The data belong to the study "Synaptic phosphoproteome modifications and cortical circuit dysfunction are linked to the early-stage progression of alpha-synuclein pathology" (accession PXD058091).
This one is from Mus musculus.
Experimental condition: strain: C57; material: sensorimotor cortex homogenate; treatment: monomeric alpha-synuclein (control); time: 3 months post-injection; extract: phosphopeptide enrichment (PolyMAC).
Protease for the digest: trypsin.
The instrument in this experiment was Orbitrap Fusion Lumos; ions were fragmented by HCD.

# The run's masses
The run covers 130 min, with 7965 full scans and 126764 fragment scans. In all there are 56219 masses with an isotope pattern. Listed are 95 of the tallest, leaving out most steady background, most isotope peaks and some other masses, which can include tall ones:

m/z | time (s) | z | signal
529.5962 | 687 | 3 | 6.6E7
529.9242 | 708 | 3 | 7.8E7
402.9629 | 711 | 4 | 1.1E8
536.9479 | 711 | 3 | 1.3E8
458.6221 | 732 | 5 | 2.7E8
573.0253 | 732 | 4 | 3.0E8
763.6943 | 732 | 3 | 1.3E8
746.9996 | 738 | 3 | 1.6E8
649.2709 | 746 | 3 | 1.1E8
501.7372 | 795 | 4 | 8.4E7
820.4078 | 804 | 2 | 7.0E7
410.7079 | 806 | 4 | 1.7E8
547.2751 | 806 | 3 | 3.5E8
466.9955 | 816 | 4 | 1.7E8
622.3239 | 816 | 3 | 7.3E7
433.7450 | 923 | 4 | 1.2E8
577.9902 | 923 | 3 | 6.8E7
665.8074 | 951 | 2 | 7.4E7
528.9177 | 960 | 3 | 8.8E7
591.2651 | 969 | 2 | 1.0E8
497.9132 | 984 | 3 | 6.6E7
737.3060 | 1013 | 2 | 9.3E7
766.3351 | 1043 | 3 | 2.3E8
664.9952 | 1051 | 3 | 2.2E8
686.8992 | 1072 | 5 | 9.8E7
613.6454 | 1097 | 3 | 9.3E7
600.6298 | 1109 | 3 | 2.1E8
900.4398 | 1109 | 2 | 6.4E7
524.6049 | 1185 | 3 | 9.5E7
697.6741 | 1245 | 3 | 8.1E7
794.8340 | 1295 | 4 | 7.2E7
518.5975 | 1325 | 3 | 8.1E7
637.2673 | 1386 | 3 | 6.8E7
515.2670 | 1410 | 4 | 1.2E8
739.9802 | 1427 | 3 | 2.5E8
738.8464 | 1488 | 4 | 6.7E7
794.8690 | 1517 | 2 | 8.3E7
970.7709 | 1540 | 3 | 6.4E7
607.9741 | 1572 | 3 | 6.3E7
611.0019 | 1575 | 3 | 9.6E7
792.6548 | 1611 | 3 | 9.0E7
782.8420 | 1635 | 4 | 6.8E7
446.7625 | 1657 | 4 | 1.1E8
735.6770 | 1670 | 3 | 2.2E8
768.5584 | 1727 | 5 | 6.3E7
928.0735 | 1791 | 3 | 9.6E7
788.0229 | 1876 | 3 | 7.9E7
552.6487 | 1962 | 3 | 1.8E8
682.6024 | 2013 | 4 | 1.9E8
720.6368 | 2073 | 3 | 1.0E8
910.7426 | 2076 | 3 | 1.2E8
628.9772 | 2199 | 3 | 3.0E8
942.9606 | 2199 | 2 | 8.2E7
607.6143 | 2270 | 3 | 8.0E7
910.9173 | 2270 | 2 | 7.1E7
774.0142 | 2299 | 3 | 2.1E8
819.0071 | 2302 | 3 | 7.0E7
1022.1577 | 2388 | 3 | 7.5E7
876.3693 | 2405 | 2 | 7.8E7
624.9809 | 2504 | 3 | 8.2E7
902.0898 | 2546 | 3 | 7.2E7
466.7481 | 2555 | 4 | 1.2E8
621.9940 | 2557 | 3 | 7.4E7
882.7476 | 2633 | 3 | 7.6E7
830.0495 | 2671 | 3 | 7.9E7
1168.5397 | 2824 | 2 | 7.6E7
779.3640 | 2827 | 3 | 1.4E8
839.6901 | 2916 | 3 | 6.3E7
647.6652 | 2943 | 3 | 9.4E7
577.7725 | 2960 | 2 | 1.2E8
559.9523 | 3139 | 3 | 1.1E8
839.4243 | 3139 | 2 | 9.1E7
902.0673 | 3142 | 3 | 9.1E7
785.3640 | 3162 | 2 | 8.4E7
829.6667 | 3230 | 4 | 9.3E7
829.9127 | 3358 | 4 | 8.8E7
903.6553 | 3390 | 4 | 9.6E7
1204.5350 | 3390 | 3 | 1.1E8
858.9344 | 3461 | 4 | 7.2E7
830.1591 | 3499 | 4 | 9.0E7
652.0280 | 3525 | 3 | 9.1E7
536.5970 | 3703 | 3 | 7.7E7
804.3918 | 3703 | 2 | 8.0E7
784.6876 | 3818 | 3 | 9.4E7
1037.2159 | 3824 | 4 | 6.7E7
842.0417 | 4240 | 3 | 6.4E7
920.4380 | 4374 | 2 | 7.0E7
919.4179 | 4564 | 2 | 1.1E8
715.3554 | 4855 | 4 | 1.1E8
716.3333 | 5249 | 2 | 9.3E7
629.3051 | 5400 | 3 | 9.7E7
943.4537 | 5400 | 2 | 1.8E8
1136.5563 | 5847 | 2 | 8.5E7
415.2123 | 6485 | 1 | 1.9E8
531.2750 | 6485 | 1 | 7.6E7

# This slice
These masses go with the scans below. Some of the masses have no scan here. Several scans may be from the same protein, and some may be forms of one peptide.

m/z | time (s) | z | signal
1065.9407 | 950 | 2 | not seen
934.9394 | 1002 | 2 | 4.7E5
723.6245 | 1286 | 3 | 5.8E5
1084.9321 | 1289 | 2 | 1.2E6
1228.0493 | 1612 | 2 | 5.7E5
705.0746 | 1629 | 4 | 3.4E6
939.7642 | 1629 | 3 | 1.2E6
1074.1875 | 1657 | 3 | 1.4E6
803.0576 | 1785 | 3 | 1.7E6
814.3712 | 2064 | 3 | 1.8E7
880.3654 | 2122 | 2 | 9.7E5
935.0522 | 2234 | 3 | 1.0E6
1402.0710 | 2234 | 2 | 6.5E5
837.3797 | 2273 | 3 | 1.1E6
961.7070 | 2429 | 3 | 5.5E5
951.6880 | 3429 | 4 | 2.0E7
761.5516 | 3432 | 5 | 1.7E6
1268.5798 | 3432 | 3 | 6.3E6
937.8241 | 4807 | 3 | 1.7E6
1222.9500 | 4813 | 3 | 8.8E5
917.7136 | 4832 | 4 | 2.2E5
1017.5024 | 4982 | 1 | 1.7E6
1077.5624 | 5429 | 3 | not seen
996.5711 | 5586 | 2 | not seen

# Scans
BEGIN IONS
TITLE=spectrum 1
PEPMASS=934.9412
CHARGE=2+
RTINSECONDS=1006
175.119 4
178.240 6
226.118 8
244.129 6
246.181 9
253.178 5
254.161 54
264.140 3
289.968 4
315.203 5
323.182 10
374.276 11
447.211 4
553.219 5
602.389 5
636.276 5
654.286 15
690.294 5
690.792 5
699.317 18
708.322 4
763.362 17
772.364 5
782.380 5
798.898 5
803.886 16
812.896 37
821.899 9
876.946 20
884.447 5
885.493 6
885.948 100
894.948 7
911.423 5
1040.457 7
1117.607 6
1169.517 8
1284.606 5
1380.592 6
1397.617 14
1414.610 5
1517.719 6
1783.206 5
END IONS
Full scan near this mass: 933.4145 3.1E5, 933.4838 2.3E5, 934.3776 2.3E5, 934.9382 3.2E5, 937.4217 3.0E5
Fragment ions:
246.181,y2+
374.276,y3+
602.389,y5+
1117.607,y9+
254.161,b2+
1380.592,b11+
690.792,b11++
1517.719,y13-H3PO4+
323.182,b3-H3PO4+
654.286,b6-H3PO4+
782.380,b7-H3PO4+
911.423,b8-H3PO4+
1040.457,b9-H3PO4+
1169.517,b10-H3PO4+
1397.617,b12-H3PO4+
699.317,b12-H3PO4++
763.362,b13-H3PO4++
812.896,b14-H3PO4++
885.948,prec-H3PO4++
244.129,int(DK)
Shortlist: {"RPS[Phospho]ESDKEEELDKVK": "moderate", "RPSES[Phospho]DKEEELDKVK": "very low"}
The peaks do not settle the modification site.
Source protein: A-kinase anchor protein 12 (Akap12, Q9WTQ5)

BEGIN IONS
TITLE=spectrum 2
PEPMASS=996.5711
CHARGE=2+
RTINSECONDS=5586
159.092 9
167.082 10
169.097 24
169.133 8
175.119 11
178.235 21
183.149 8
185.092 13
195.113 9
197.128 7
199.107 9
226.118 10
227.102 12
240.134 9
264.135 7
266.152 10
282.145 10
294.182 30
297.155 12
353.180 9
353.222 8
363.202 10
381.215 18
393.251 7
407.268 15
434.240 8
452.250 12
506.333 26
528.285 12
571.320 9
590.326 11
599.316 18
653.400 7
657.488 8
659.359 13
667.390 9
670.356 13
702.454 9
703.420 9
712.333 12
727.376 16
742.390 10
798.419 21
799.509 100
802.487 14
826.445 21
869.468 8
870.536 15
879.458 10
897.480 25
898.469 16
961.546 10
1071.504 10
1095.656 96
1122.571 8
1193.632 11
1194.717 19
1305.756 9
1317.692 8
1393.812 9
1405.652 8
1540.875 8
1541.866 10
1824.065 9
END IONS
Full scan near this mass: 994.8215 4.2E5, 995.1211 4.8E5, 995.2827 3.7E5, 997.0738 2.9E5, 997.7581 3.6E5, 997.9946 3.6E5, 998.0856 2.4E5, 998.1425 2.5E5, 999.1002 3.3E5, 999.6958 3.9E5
Fragment ions:
294.182,y2+
393.251,y3+
506.333,y4+
702.454,y6+
799.509,y7+
870.536,y8+
1095.656,y10+
1194.717,y11+
1393.812,y13+
1540.875,y14+
1824.065,y17+
169.097,b2+
266.152,b3+
353.180,b4+
452.250,b5+
599.316,b6+
670.356,b7+
798.419,b8+
897.480,b9+
1193.632,b12+
1305.756,y12-NH3+
434.240,b5-H2O+
879.458,b9-H2O+
571.320,a6+
167.082,int(PS-H2O)
169.133,int(VP-CO)
185.092,int(PS)
195.113,int(PP)
197.128,int(VP)
226.118,int(PQ)
264.135,int(PPS-H2O)
282.145,int(PPS)
297.155,int(PQA)
381.215,int(PPSV)
407.268,int(PPVL)
528.285,int(PPSVF)
590.326,int(PQAPPV)
653.400,int(PPVLVF)
1541.866,y14+ isotope
Shortlist: {"APPSVFAQVPQAPPVLVFK": "very high"}
Source protein: Aspartate aminotransferase, cytoplasmic (Got1, P05201)

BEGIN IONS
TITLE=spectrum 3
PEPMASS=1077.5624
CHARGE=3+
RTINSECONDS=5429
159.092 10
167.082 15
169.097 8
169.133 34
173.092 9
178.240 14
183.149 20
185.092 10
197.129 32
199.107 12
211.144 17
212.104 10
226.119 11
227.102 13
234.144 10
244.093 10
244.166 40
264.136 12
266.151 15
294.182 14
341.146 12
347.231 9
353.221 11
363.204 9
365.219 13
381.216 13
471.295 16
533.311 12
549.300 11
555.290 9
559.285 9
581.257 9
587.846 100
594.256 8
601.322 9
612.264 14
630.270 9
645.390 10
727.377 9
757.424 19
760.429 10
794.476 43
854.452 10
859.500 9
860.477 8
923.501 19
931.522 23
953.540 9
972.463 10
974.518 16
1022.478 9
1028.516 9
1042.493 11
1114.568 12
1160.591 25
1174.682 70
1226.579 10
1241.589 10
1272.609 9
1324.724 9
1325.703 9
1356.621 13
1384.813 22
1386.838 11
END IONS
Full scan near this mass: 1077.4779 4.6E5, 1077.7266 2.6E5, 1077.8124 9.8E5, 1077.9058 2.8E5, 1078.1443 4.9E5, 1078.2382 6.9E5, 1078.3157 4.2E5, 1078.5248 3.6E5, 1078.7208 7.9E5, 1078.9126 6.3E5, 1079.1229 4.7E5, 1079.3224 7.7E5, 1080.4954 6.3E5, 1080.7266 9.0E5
Fragment ions:
244.166,y2+
794.476,y8+
1174.682,y12+
587.846,y12++
1384.813,y14+
630.270,b7+
612.264,b7-H2O+
1356.621,b15-H3PO4+
266.151,int(PAP)
294.182,int(PVP)
365.219,int(PAPV)
381.216,int(PPSV)
549.300,int(PPSVPA)
Shortlist: {"SADTPSAPS[Phospho]PPPTPAPVPVPLPPSVPAPVSVPK": "very low", "SADTPSAPSPPPT[Phospho]PAPVPVPLPPSVPAPVSVPK": "very low"}
The peaks do not settle the modification site.
Source protein: Epidermal growth factor receptor kinase substrate 8 (Eps8, Q08509), if the peptide is right

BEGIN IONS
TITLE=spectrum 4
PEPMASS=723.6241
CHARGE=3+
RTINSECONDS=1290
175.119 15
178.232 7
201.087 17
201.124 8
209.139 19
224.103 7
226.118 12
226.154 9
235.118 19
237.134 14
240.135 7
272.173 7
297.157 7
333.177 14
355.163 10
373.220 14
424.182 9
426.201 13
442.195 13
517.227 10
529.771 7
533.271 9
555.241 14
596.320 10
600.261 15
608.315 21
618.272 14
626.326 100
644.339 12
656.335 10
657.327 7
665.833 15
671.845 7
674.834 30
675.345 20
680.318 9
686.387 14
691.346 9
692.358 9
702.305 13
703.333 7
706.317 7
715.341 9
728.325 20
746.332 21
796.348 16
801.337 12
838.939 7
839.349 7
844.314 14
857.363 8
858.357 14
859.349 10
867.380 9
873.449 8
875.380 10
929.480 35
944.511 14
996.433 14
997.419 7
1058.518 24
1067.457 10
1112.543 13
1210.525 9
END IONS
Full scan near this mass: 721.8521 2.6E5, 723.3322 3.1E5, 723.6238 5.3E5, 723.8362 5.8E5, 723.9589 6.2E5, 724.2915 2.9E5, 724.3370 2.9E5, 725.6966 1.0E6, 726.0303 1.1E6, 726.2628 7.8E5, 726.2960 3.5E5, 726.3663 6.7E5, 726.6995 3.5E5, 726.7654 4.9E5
Fragment ions:
333.177,y3+
844.314,y8+
442.195,b5+
796.348,b8+
867.380,b9+
996.433,b10+
1067.457,b11+
517.227,y5-H3PO4+
618.272,y6-H3PO4+
746.332,y8-H3PO4+
875.380,y9-H3PO4+
224.103,b3-H2O+
424.182,b5-H2O+
Shortlist: {"GPSEAPQEAEAEEGATS[Phospho]DGEK": "high", "GPSEAPQEAEAEEGAT[Phospho]SDGEK": "very low"}
The peaks do not settle the modification site.
Source protein: A-kinase anchor protein 12 (Akap12, Q9WTQ5)

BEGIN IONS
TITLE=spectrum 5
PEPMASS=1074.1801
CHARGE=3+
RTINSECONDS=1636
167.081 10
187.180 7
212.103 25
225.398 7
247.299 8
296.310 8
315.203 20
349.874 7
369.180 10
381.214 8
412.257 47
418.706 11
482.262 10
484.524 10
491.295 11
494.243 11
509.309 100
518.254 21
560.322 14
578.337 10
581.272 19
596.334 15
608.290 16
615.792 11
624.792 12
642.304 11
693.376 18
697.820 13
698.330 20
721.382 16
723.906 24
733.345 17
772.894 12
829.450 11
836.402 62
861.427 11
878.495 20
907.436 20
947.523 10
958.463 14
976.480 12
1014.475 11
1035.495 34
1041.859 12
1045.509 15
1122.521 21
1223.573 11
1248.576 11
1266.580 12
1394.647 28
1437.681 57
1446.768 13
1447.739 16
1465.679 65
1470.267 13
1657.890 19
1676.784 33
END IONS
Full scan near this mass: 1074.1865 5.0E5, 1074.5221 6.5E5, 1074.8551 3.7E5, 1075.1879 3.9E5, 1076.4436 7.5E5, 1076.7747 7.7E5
Fragment ions:
315.203,y3+
412.257,y4+
509.309,y5+
596.334,y6+
878.495,y9+
1045.509,y10+
1447.739,y14+
772.894,y15++
494.243,b4+
608.290,b5+
721.382,b6+
836.402,b7+
418.706,b7++
907.436,b8+
1035.495,b9+
518.254,b9++
1122.521,b10+
1266.580,b12+
1394.647,b13+
697.820,b13++
1465.679,b14+
733.345,b14++
1676.784,b16+
578.337,y6-H2O+
947.523,y10-H3PO4+
1446.768,y15-H3PO4+
723.906,y15-H3PO4++
1657.890,y17-H3PO4+
829.450,y17-H3PO4++
581.272,b11-H2O++
1248.576,b12-H2O+
624.792,b12-H2O++
693.376,a6+
1437.681,a14+
212.103,int(PN)
Shortlist: {"REHANIDAQSGSQAPNPSTTIS[Phospho]PGKSPPPAK": "low", "REHANIDAQSGSQAPNPSTTISPGKS[Phospho]PPPAK": "very low"}
The peaks do not settle the modification site.
Source protein: NAD-dependent protein deacetylase sirtuin-2 (Sirt2, Q8VDQ8)

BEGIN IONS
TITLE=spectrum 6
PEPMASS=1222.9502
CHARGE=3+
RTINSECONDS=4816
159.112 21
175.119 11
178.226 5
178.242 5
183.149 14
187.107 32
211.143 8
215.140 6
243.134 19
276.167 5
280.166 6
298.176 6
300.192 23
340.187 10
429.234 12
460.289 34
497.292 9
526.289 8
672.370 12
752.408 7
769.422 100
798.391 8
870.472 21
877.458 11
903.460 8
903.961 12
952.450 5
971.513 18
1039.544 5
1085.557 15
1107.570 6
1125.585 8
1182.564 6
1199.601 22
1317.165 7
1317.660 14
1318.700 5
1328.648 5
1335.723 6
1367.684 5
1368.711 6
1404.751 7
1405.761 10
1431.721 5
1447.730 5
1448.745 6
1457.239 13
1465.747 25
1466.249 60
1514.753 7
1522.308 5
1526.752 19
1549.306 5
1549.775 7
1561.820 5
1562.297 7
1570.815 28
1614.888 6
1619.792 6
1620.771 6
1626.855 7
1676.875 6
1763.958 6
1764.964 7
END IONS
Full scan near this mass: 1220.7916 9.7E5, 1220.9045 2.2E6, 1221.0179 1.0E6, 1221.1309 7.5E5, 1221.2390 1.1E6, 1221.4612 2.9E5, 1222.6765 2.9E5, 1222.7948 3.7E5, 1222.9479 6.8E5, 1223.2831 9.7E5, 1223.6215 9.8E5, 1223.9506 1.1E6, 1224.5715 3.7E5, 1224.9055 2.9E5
Fragment ions:
175.119,y1+
276.167,y2+
460.289,y4+
672.370,y6+
769.422,y7+
870.472,y8+
971.513,y9+
1085.557,y10+
1199.601,y11+
1328.648,y12+
1526.752,y14+
952.450,y17++
1514.753,y28++
1619.792,y30++
187.107,b2+
300.192,b3+
429.234,b4+
526.289,b5+
1405.761,b13+
1763.958,b17+
752.408,y7-NH3+
1182.564,y11-NH3+
798.391,y15-H3PO4++
903.460,y17-H3PO4++
1317.165,y25-H3PO4++
1367.684,y26-H3PO4++
1465.747,y28-H3PO4++
1522.308,y29-H3PO4++
1562.297,y29-H2O++
1570.815,y30-H3PO4++
159.112,a2+
183.149,int(PL-CO)
211.143,int(PL)
215.140,int(LT)
243.134,int(IE)
280.166,int(PVT-H2O)
298.176,int(PVT)
340.187,int(IEP)
903.961,y17-H3PO4++ isotope
1317.660,y25-H3PO4++ isotope
1466.249,y28-H3PO4++ isotope
1764.964,b17+ isotope
Shortlist: {"SVIEPLPVTPTRDVATSPIS[Phospho]PTENNTTPPDALTR": "very high"}
Source protein: Serine/threonine-protein kinase PAK 1 (Pak1, O88643)

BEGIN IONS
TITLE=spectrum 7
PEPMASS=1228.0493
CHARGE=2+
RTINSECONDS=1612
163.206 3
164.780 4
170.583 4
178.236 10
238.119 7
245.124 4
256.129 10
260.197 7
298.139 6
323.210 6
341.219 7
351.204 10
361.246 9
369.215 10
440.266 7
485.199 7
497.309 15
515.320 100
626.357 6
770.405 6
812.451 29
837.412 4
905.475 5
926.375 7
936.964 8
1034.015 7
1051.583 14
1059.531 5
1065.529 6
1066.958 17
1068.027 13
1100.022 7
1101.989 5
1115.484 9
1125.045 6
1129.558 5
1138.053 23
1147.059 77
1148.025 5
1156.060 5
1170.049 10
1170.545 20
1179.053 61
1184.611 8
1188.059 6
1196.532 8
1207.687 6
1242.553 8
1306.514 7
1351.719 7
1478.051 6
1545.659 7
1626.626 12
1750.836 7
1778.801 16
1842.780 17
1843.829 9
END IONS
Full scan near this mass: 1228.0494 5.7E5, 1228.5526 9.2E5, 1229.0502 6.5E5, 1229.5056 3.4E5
Fragment ions:
260.197,y2+
361.246,y3+
515.320,y5+
812.451,y8+
1051.583,y11+
1207.687,y12+
936.964,y19++
497.309,y5-H2O+
626.357,y6-H2O+
1100.022,y22-H3PO4++
485.199,b5-H3PO4+
1545.659,b16-H3PO4+
1626.626,b16-NH3+
1842.780,b19-H3PO4+
1179.053,prec-H3PO4++
238.119,int(PGT-H2O)
256.129,int(PGT)
298.139,int(PAE)
369.215,int(PGTL)
Shortlist: {"TGS[Phospho]QEGTSM[Oxidation]EGSRPAAPAEPGTLK": "low", "T[Phospho]GSQEGTSM[Oxidation]EGSRPAAPAEPGTLK": "very low"}
The peaks do not settle the modification site.
Source protein: Protein HID1 (Hid1, Q8R1F6)

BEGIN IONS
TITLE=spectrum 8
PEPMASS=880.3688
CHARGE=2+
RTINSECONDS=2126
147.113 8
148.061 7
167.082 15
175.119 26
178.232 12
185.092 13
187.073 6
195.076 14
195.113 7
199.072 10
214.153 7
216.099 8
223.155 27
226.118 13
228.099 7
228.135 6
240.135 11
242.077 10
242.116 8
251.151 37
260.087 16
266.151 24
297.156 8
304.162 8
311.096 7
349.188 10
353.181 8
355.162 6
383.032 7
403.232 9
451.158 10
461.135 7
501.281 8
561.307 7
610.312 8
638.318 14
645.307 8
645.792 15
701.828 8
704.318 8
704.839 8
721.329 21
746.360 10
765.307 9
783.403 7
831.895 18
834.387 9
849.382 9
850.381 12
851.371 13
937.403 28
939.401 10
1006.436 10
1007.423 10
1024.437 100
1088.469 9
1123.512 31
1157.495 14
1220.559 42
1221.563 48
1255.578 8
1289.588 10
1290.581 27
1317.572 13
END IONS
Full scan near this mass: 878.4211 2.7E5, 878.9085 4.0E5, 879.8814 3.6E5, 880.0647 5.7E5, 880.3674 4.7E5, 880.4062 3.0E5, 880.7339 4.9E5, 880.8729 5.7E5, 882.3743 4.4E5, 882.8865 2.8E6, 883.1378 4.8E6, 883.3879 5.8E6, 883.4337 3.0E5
Fragment ions:
175.119,y1+
304.162,y2+
403.232,y3+
561.307,y5+
721.329,y6+
850.381,y7+
937.403,y8+
1024.437,y9+
1123.512,y10+
1220.559,y11+
260.087,b3+
1006.436,y9-H2O+
1007.423,y9-NH3+
1289.588,y12-H3PO4+
701.828,y13-H3PO4++
242.077,b3-H2O+
355.162,b4-H2O+
638.318,b7-H3PO4+
451.158,int(S[Phospho]PVS)
1221.563,y11+ isotope
Shortlist: {"DGSIS[Phospho]PVSSEC[Carbamidomethyl]SAVER": "very high"}
Source protein: Zinc finger and BTB domain-containing protein 44 (Zbtb44, Q8R0A2)

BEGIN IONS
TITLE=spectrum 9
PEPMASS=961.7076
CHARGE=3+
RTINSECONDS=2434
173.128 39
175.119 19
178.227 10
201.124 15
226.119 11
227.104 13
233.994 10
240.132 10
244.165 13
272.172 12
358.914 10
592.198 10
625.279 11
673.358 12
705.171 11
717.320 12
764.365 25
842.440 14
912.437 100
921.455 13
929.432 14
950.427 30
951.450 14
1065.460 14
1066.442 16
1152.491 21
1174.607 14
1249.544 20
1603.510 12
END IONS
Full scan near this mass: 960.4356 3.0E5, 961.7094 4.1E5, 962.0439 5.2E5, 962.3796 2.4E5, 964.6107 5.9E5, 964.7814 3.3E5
Fragment ions:
175.119,y1+
764.365,y6+
950.427,y8+
1065.460,y9+
1152.491,y10+
1249.544,y11+
625.279,y11++
201.124,b2+
173.128,a2+
Shortlist: {"SLEPES[Phospho]QQSSAENS[Phospho]PSDGESSQTWR": "very low", "SLEPESQQS[Phospho]SAENS[Phospho]PSDGESSQTWR": "very low", "SLEPESQQSS[Phospho]AENS[Phospho]PSDGESSQTWR": "very low", "SLEPES[Phospho]QQS[Phospho]SAENSPSDGESSQTWR": "very low"}
The peaks do not settle the modification site.
Source protein: Protein HID1 (Hid1, Q8R1F6), if the peptide is right

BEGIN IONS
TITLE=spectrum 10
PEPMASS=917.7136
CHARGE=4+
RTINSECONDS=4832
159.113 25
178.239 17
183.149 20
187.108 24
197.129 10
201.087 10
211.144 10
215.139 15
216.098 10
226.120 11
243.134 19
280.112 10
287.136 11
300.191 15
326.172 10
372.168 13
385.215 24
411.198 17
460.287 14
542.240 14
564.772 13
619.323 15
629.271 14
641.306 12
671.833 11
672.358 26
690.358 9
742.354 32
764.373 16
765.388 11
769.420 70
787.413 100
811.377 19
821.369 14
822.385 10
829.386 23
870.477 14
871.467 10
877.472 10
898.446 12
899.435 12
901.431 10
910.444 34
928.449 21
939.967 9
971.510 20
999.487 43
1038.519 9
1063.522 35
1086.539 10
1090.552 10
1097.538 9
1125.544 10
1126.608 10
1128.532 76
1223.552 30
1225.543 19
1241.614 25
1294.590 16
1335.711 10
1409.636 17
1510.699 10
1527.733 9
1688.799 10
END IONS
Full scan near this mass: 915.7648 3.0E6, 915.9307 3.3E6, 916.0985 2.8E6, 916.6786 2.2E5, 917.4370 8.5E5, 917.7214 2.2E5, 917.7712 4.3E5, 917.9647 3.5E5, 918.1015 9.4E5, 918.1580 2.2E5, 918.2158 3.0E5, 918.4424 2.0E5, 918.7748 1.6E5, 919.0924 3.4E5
Compared with scan 6, the neutral mass is about 1.00 Da heavier. Recurring here: that scan's b2+, b3+, y4+, y6+, y7+, y8+ and y9+. Shifted by that mass: that scan's y10+ to 1086.539, y14+ to 1527.733.
Fragment ions:
460.287,y4+
672.358,y6+
769.420,y7+
385.215,y7++
870.477,y8+
971.510,y9+
1086.539,y10+
1527.733,y14+
764.373,y14++
187.108,b2+
300.191,b3+
1510.699,y14-NH3+
159.113,a2+
Shortlist: {"SVIEPLPVT[Phospho]PTRDVATSPISPTENN[Deamidated]TTPPDALTR": "moderate", "SVIEPLPVT[Phospho]PTRDVATSPISPTEN[Deamidated]NTTPPDALTR": "very low"}
Source protein: Serine/threonine-protein kinase PAK 1 (Pak1, O88643)

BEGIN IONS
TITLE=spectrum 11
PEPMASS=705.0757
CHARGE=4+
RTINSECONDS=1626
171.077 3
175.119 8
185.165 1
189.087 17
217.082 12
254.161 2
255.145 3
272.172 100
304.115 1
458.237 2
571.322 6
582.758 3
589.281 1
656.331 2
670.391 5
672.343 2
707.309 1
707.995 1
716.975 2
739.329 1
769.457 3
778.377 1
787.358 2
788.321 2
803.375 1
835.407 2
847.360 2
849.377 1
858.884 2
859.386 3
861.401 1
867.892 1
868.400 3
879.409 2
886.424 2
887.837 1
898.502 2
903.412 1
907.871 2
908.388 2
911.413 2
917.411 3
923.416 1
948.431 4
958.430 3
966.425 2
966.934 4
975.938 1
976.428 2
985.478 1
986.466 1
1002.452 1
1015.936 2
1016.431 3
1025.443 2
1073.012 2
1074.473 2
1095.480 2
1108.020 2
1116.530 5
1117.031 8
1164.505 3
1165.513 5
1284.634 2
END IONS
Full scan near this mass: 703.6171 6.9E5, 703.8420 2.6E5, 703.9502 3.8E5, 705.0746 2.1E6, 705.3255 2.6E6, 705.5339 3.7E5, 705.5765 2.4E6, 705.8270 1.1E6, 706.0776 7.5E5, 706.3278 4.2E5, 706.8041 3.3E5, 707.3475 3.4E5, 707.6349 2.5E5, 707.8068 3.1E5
Fragment ions:
175.119,y1+
272.172,y2+
458.237,y4+
571.322,y5+
670.391,y6+
769.457,y7+
898.502,y8+
1073.012,y18++
217.082,b2+
304.115,b3+
958.430,b9+
1095.480,b10+
788.321,b14++
787.358,b21+++
849.377,b23+++
254.161,y2-H2O+
255.145,y2-NH3+
1164.505,b11-H3PO4+
582.758,b11-H3PO4++
739.329,b14-H3PO4++
847.360,b16-H3PO4++
887.837,b16-NH3++
911.413,b17-H3PO4++
975.938,b18-H3PO4++
189.087,a2+
Shortlist: {"SESGTNPREHS[Phospho]PSESEKEVVIADPR": "high"}
Source protein: Transcriptional repressor NF-X1 (Nfx1, B1AY10)

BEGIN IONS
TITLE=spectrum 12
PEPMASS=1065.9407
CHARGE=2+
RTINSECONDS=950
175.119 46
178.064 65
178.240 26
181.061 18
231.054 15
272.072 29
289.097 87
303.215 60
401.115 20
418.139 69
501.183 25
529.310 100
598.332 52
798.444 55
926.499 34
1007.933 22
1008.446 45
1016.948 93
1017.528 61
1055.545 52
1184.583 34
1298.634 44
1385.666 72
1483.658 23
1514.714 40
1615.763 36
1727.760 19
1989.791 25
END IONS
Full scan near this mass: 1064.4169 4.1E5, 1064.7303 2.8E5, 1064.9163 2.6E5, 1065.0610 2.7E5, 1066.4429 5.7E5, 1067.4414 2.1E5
Fragment ions:
175.119,y1+
303.215,y2+
529.310,y4+
289.097,b2+
418.139,b3+
598.332,y5-H3PO4+
798.444,y7-H3PO4+
926.499,y8-H3PO4+
1055.545,y9-H3PO4+
1184.583,y10-H3PO4+
1298.634,y11-H3PO4+
1385.666,y12-H3PO4+
1514.714,y13-H3PO4+
1615.763,y14-H3PO4+
272.072,b2-NH3+
401.115,b3-NH3+
1016.948,prec-H3PO4++
Shortlist: {"C[Carbamidomethyl]QETESNEEQSIS[Phospho]PEKR": "very high"}
Source protein: A-kinase anchor protein 12 (Akap12, Q9WTQ5)

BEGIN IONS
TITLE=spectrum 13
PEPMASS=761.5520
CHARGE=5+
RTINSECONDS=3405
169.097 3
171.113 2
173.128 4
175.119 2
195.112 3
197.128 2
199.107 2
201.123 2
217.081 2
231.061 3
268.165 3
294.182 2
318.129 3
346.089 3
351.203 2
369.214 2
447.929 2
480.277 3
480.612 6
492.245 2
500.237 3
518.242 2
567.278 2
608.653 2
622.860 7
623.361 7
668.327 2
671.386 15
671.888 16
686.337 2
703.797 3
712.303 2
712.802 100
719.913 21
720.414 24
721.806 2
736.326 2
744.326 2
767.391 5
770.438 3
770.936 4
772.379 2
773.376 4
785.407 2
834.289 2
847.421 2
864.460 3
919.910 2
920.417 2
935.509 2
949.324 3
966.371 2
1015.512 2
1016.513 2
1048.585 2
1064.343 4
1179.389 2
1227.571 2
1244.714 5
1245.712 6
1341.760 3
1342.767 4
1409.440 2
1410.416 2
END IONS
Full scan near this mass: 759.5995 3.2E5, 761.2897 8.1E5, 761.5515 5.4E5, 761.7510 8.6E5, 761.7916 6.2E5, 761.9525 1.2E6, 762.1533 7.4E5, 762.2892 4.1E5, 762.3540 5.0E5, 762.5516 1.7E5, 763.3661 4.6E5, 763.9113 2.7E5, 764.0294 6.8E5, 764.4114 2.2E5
Fragment ions:
864.460,y7+
935.509,y8+
1048.585,y9+
1244.714,y11+
622.860,y11++
1341.760,y12+
671.386,y12++
447.929,y12+++
719.913,y13++
480.277,y13+++
770.438,y14++
201.123,b2+
518.242,b5+
686.337,b7+
785.407,b8+
500.237,b5-H2O+
668.327,b7-H2O+
767.391,b8-H2O+
1227.571,b12-H2O+
173.128,a2+
268.165,int(PAV)
294.182,int(VPP)
318.129,int(SET)
346.089,int(DDD)
369.214,int(TPAV)
623.361,y11++ isotope
671.888,y12++ isotope
720.414,y13++ isotope
770.936,y14++ isotope
1245.712,y11+ isotope
1342.767,y12+ isotope
Shortlist: {"TVSETPAVPPVS[Phospho]EDEDDDDDATPPPVIAPRPEHTK": "high"}
Source protein: a variant or close relative of Serine/threonine-protein kinase PAK 1 (Pak1, O88643)

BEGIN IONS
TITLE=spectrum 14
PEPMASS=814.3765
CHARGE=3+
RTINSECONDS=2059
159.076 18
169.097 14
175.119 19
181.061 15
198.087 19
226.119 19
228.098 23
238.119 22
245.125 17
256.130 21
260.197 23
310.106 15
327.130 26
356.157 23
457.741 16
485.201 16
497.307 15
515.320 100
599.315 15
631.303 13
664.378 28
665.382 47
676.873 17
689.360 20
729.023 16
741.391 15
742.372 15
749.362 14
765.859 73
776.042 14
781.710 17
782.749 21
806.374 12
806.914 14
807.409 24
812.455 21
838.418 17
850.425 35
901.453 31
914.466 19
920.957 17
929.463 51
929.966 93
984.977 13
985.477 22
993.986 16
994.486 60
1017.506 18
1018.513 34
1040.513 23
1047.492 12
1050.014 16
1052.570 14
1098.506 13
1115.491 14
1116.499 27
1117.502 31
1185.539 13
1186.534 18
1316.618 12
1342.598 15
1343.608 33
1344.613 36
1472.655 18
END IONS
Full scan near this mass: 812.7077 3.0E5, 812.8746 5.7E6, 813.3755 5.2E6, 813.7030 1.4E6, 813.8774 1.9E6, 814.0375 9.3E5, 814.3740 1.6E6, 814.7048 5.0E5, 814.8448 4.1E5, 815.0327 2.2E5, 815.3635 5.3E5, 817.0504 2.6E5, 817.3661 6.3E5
Fragment ions:
260.197,y2+
515.320,y5+
812.455,y8+
159.076,b2+
497.307,y5-H2O+
984.977,y20-NH3++
228.098,b3-H3PO4+
356.157,b4-H3PO4+
485.201,b5-H3PO4+
985.477,y20-NH3++ isotope
Shortlist: {"TGS[Phospho]QEGTSMEGSRPAAPAEPGTLK at M+2": "very low", "TGSQEGTSMEGS[Phospho]RPAAPAEPGTLK at M+2": "very low", "TGSQEGTS[Phospho]MEGSRPAAPAEPGTLK at M+2": "very low", "T[Phospho]GSQEGTSMEGSRPAAPAEPGTLK at M+2": "very low"}
The peaks do not settle the modification site.
Source protein: Protein HID1 (Hid1, Q8R1F6), if the peptide is right

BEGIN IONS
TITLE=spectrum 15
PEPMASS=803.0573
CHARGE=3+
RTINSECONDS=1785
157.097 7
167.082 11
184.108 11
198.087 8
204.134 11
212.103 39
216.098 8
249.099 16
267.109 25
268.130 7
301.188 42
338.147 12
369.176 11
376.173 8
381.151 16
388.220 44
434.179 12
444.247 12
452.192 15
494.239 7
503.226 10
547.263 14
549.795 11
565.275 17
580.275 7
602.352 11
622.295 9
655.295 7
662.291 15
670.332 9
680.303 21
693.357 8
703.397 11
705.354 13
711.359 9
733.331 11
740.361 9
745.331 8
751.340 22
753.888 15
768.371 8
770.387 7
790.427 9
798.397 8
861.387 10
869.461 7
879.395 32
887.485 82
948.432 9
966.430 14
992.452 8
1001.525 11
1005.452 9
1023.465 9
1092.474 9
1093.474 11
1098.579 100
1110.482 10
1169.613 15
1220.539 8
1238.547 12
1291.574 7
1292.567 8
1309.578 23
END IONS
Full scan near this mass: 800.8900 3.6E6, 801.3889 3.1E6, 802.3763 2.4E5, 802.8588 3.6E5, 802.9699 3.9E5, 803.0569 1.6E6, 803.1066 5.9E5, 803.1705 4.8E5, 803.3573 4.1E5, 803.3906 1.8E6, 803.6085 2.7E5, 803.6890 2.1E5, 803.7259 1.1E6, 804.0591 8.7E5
Fragment ions:
204.134,y2+
301.188,y3+
388.220,y4+
602.352,y6+
703.397,y7+
790.427,y8+
887.485,y9+
444.247,y9++
1001.525,y10+
1098.579,y11+
549.795,y11++
1169.613,y12+
267.109,b2+
338.147,b3+
452.192,b4+
565.275,b5+
680.303,b6+
751.340,b7+
376.173,b7++
879.395,b8+
966.430,b9+
1110.482,b11+
1238.547,b12+
1309.578,b13+
655.295,b13++
249.099,b2-H2O+
434.179,b4-H2O+
547.263,b5-H2O+
662.291,b6-H2O+
733.331,b7-H2O+
861.387,b8-H2O+
1005.452,b10-H2O+
503.226,b10-H2O++
1092.474,b11-H2O+
1220.539,b12-H2O+
1291.574,b13-H2O+
1292.567,b13-NH3+
184.108,int(PN-CO)
198.087,int(QS-H2O)
212.103,int(PN)
216.098,int(QS)
1093.474,b11-H2O+ isotope
Shortlist: {"EHANIDAQSGSQAPNPSTTISPGK": "very high"}
Source protein: NAD-dependent protein deacetylase sirtuin-2 (Sirt2, Q8VDQ8)

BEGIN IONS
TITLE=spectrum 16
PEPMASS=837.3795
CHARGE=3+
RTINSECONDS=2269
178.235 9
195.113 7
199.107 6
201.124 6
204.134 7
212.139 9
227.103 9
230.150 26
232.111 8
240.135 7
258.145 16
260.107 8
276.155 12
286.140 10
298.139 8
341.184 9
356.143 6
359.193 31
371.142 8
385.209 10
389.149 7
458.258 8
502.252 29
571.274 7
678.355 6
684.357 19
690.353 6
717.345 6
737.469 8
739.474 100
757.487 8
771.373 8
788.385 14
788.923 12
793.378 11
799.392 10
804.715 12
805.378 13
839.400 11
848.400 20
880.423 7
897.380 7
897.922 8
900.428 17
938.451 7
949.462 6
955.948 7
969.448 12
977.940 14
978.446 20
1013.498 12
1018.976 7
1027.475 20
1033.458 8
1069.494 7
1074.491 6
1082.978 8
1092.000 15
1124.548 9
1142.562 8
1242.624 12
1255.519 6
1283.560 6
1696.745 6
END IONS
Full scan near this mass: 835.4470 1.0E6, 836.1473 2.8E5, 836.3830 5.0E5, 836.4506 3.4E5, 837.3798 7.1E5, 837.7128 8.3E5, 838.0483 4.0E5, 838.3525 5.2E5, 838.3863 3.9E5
Fragment ions:
276.155,y2+
502.252,y4+
897.380,y16++
230.150,b2+
359.193,b3+
458.258,b4+
1033.458,b10+
258.145,y2-H2O+
571.274,y5-H3PO4+
286.140,y5-H3PO4++
684.357,y6-H3PO4+
799.392,y7-H3PO4+
1013.498,y9-H3PO4+
1242.624,y11-H3PO4+
690.353,y12-H3PO4++
848.400,y16-H3PO4++
897.922,y17-H3PO4++
977.940,y18-H3PO4++
1027.475,y19-H3PO4++
1092.000,y20-H3PO4++
212.139,b2-H2O+
341.184,b3-H2O+
900.428,b9-H2O+
955.948,b18-H3PO4++
804.715,prec-H3PO4+++
199.107,int(PE-CO)
227.103,int(PE)
232.111,int(VC[Carbamidomethyl]-CO)
260.107,int(VC[Carbamidomethyl])
356.143,int(PEE)
389.149,int(EVC[Carbamidomethyl])
978.446,y18-H3PO4++ isotope
Shortlist: {"TKEVC[Carbamidomethyl]VSGGDHTQLTDLS[Phospho]PEEK": "very high"}
Source protein: A-kinase anchor protein 12 (Akap12, Q9WTQ5)

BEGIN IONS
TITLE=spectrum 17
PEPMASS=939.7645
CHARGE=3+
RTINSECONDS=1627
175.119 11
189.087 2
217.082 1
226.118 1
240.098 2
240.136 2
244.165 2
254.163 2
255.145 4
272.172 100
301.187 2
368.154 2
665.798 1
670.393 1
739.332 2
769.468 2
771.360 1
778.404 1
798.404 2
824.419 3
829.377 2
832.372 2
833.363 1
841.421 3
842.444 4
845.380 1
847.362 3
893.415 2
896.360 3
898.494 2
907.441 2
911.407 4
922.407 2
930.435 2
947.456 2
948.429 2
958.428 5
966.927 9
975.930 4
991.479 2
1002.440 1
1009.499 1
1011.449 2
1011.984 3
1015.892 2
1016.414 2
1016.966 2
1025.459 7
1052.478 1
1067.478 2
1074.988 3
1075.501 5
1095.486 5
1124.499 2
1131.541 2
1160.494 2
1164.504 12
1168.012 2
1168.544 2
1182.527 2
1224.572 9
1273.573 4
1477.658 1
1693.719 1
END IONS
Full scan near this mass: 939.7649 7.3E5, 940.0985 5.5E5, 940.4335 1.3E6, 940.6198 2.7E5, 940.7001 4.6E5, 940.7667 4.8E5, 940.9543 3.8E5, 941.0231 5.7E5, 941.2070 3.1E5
Same neutral mass as scan 11, in a different charge state and at about the same time. The peaks in common include that scan's b2+, b9+, b10+, y1+, y2+, y6+, y7+ and y8+.
Fragment ions:
175.119,y1+
272.172,y2+
670.393,y6+
769.468,y7+
898.494,y8+
778.404,y14++
930.435,y16++
217.082,b2+
829.377,b8+
958.428,b9+
1095.486,b10+
896.360,b16++
1273.573,b23++
254.163,y2-H2O+
255.145,y2-NH3+
1164.504,b11-H3PO4+
1477.658,b14-H3PO4+
739.332,b14-H3PO4++
1693.719,b16-H3PO4+
847.362,b16-H3PO4++
911.407,b17-H3PO4++
975.930,b18-H3PO4++
1015.892,b18-H2O++
1016.414,b18-NH3++
1025.459,b19-H3PO4++
1074.988,b20-H3PO4++
1131.541,b21-H3PO4++
1224.572,b23-H3PO4++
189.087,a2+
Shortlist: {"SESGTNPREHS[Phospho]PSESEKEVVIADPR": "high", "SESGTNPREHSPS[Phospho]ESEKEVVIADPR": "very low"}
The peaks do not settle the modification site.
Source protein: Transcriptional repressor NF-X1 (Nfx1, B1AY10)

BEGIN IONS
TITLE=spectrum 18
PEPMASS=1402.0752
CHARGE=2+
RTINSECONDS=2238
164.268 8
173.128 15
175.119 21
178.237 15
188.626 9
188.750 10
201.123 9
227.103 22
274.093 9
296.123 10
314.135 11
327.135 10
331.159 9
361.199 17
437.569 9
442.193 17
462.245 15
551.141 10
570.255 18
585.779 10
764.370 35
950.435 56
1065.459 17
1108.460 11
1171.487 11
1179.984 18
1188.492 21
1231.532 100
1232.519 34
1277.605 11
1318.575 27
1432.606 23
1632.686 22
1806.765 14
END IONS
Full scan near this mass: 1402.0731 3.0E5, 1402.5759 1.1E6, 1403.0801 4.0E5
Fragment ions:
175.119,y1+
361.199,y2+
462.245,y3+
764.370,y6+
950.435,y8+
1065.459,y9+
201.123,b2+
1231.532,y11-H3PO4+
1318.575,y12-H3PO4+
1432.606,y13-H3PO4+
1632.686,y15-H3PO4+
1806.765,y17-H3PO4+
1188.492,y22-H3PO4++
173.128,a2+
227.103,int(EP)
296.123,int(PES-H2O)
314.135,int(PES)
442.193,int(PESQ)
570.255,int(PESQQ)
Shortlist: {"SLEPESQQSSAENSPS[Phospho]DGESSQTWR": "high", "SLEPESQQSSAENS[Phospho]PSDGESSQTWR": "very low"}
The peaks do not settle the modification site.
Source protein: Protein HID1 (Hid1, Q8R1F6)

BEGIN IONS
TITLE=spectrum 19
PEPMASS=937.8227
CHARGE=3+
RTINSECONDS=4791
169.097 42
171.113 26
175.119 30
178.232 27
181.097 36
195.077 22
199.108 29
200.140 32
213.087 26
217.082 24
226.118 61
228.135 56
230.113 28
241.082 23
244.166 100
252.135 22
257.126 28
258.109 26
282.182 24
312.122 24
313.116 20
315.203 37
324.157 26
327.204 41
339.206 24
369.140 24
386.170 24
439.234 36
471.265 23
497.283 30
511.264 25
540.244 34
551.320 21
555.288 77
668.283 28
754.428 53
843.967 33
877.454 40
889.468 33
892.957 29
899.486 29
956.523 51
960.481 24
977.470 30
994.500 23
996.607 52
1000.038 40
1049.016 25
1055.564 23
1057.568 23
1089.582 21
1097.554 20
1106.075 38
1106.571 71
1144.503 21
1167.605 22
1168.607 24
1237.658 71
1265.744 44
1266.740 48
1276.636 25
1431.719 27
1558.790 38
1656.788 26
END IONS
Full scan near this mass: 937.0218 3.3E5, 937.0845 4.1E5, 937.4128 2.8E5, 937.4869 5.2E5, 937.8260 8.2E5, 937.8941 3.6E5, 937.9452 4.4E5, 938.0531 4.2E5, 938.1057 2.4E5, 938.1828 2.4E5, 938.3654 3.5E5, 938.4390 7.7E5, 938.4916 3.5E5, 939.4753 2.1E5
Fragment ions:
244.166,y2+
315.203,y3+
996.607,y10+
1265.744,y13+
258.109,b2+
386.170,b4+
241.082,b2-NH3+
312.122,b3-NH3+
369.140,b4-NH3+
230.113,a2+
1266.740,y13+ isotope
Shortlist: {"QEAGQIS[Phospho]PNRPTSVPTAPALSSIIAPK at M+1": "low"}
Source protein: TOM1-like protein 1 (Tom1l1, Q923U0), if the peptide is right

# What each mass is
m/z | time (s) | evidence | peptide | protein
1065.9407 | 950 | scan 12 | C[Carbamidomethyl]QETESNEEQSIS[Phospho]PEKR | Akap12
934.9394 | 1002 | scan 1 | RPS[Phospho]ESDKEEELDKVK (site uncertain) | Akap12
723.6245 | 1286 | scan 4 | GPSEAPQEAEAEEGATS[Phospho]DGEK (site uncertain) | Akap12
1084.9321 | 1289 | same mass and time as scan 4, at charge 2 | GPSEAPQEAEAEEGATS[Phospho]DGEK (site uncertain) | Akap12
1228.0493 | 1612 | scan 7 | TGS[Phospho]QEGTSM[Oxidation]EGSRPAAPAEPGTLK (site uncertain) | Hid1
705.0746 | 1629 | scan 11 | SESGTNPREHS[Phospho]PSESEKEVVIADPR | Nfx1
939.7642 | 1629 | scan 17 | SESGTNPREHS[Phospho]PSESEKEVVIADPR (site uncertain) | Nfx1
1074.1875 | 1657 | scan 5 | REHANIDAQSGSQAPNPSTTIS[Phospho]PGKSPPPAK (site uncertain) | Sirt2
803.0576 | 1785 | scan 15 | EHANIDAQSGSQAPNPSTTISPGK | Sirt2
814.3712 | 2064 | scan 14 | TGS[Phospho]QEGTSMEGSRPAAPAEPGTLK at M+2 (only a guess) | Hid1, if the peptide is right
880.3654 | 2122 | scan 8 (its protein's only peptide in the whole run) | DGSIS[Phospho]PVSSEC[Carbamidomethyl]SAVER | Zbtb44 (rests on one peptide)
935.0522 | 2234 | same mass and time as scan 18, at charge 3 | SLEPESQQSSAENSPS[Phospho]DGESSQTWR (site uncertain) | Hid1
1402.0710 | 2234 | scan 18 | SLEPESQQSSAENSPS[Phospho]DGESSQTWR (site uncertain) | Hid1
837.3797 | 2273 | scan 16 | TKEVC[Carbamidomethyl]VSGGDHTQLTDLS[Phospho]PEEK | Akap12
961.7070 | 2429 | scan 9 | SLEPES[Phospho]QQSSAENS[Phospho]PSDGESSQTWR (only a guess) | Hid1, if the peptide is right
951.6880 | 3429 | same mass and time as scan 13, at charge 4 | TVSETPAVPPVS[Phospho]EDEDDDDDATPPPVIAPRPEHTK | a variant or close relative of Pak1
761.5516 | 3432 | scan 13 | TVSETPAVPPVS[Phospho]EDEDDDDDATPPPVIAPRPEHTK | a variant or close relative of Pak1
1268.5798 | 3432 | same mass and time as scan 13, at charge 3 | TVSETPAVPPVS[Phospho]EDEDDDDDATPPPVIAPRPEHTK | a variant or close relative of Pak1
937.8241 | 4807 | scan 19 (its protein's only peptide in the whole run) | QEAGQIS[Phospho]PNRPTSVPTAPALSSIIAPK at M+1 (uncertain) | Tom1l1, if the peptide is right (rests on one peptide)
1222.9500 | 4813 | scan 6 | SVIEPLPVTPTRDVATSPIS[Phospho]PTENNTTPPDALTR | Pak1
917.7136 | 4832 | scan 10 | SVIEPLPVT[Phospho]PTRDVATSPISPTENN[Deamidated]TTPPDALTR (uncertain) | Pak1
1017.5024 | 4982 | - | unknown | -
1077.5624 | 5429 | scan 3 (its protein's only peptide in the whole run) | SADTPSAPS[Phospho]PPPTPAPVPVPLPPSVPAPVSVPK (only a guess) | Eps8, if the peptide is right (rests on one peptide)
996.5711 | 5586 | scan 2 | APPSVFAQVPQAPPVLVFK | Got1

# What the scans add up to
- Scans 1, 4, 12 and 16: 4 peptides of A-kinase anchor protein 12 (Akap12, Q9WTQ5). These scans cover residues 450-471, 568-588, 611-625 and 1280-1296 of its 1684 residues.
- Scans 5 and 15: 2 peptides of NAD-dependent protein deacetylase sirtuin-2 (Sirt2, Q8VDQ8). These scans cover residues 347-377 of its 389 residues.
- Scans 6, 10 and 13: 2 peptides of Serine/threonine-protein kinase PAK 1 (Pak1, O88643) or of its close relatives.
- Scans 7 and 18: 2 peptides of Protein HID1 (Hid1, Q8R1F6). These scans cover residues 591-614 and 640-664 of its 788 residues. Scans 9 and 14 may belong here too.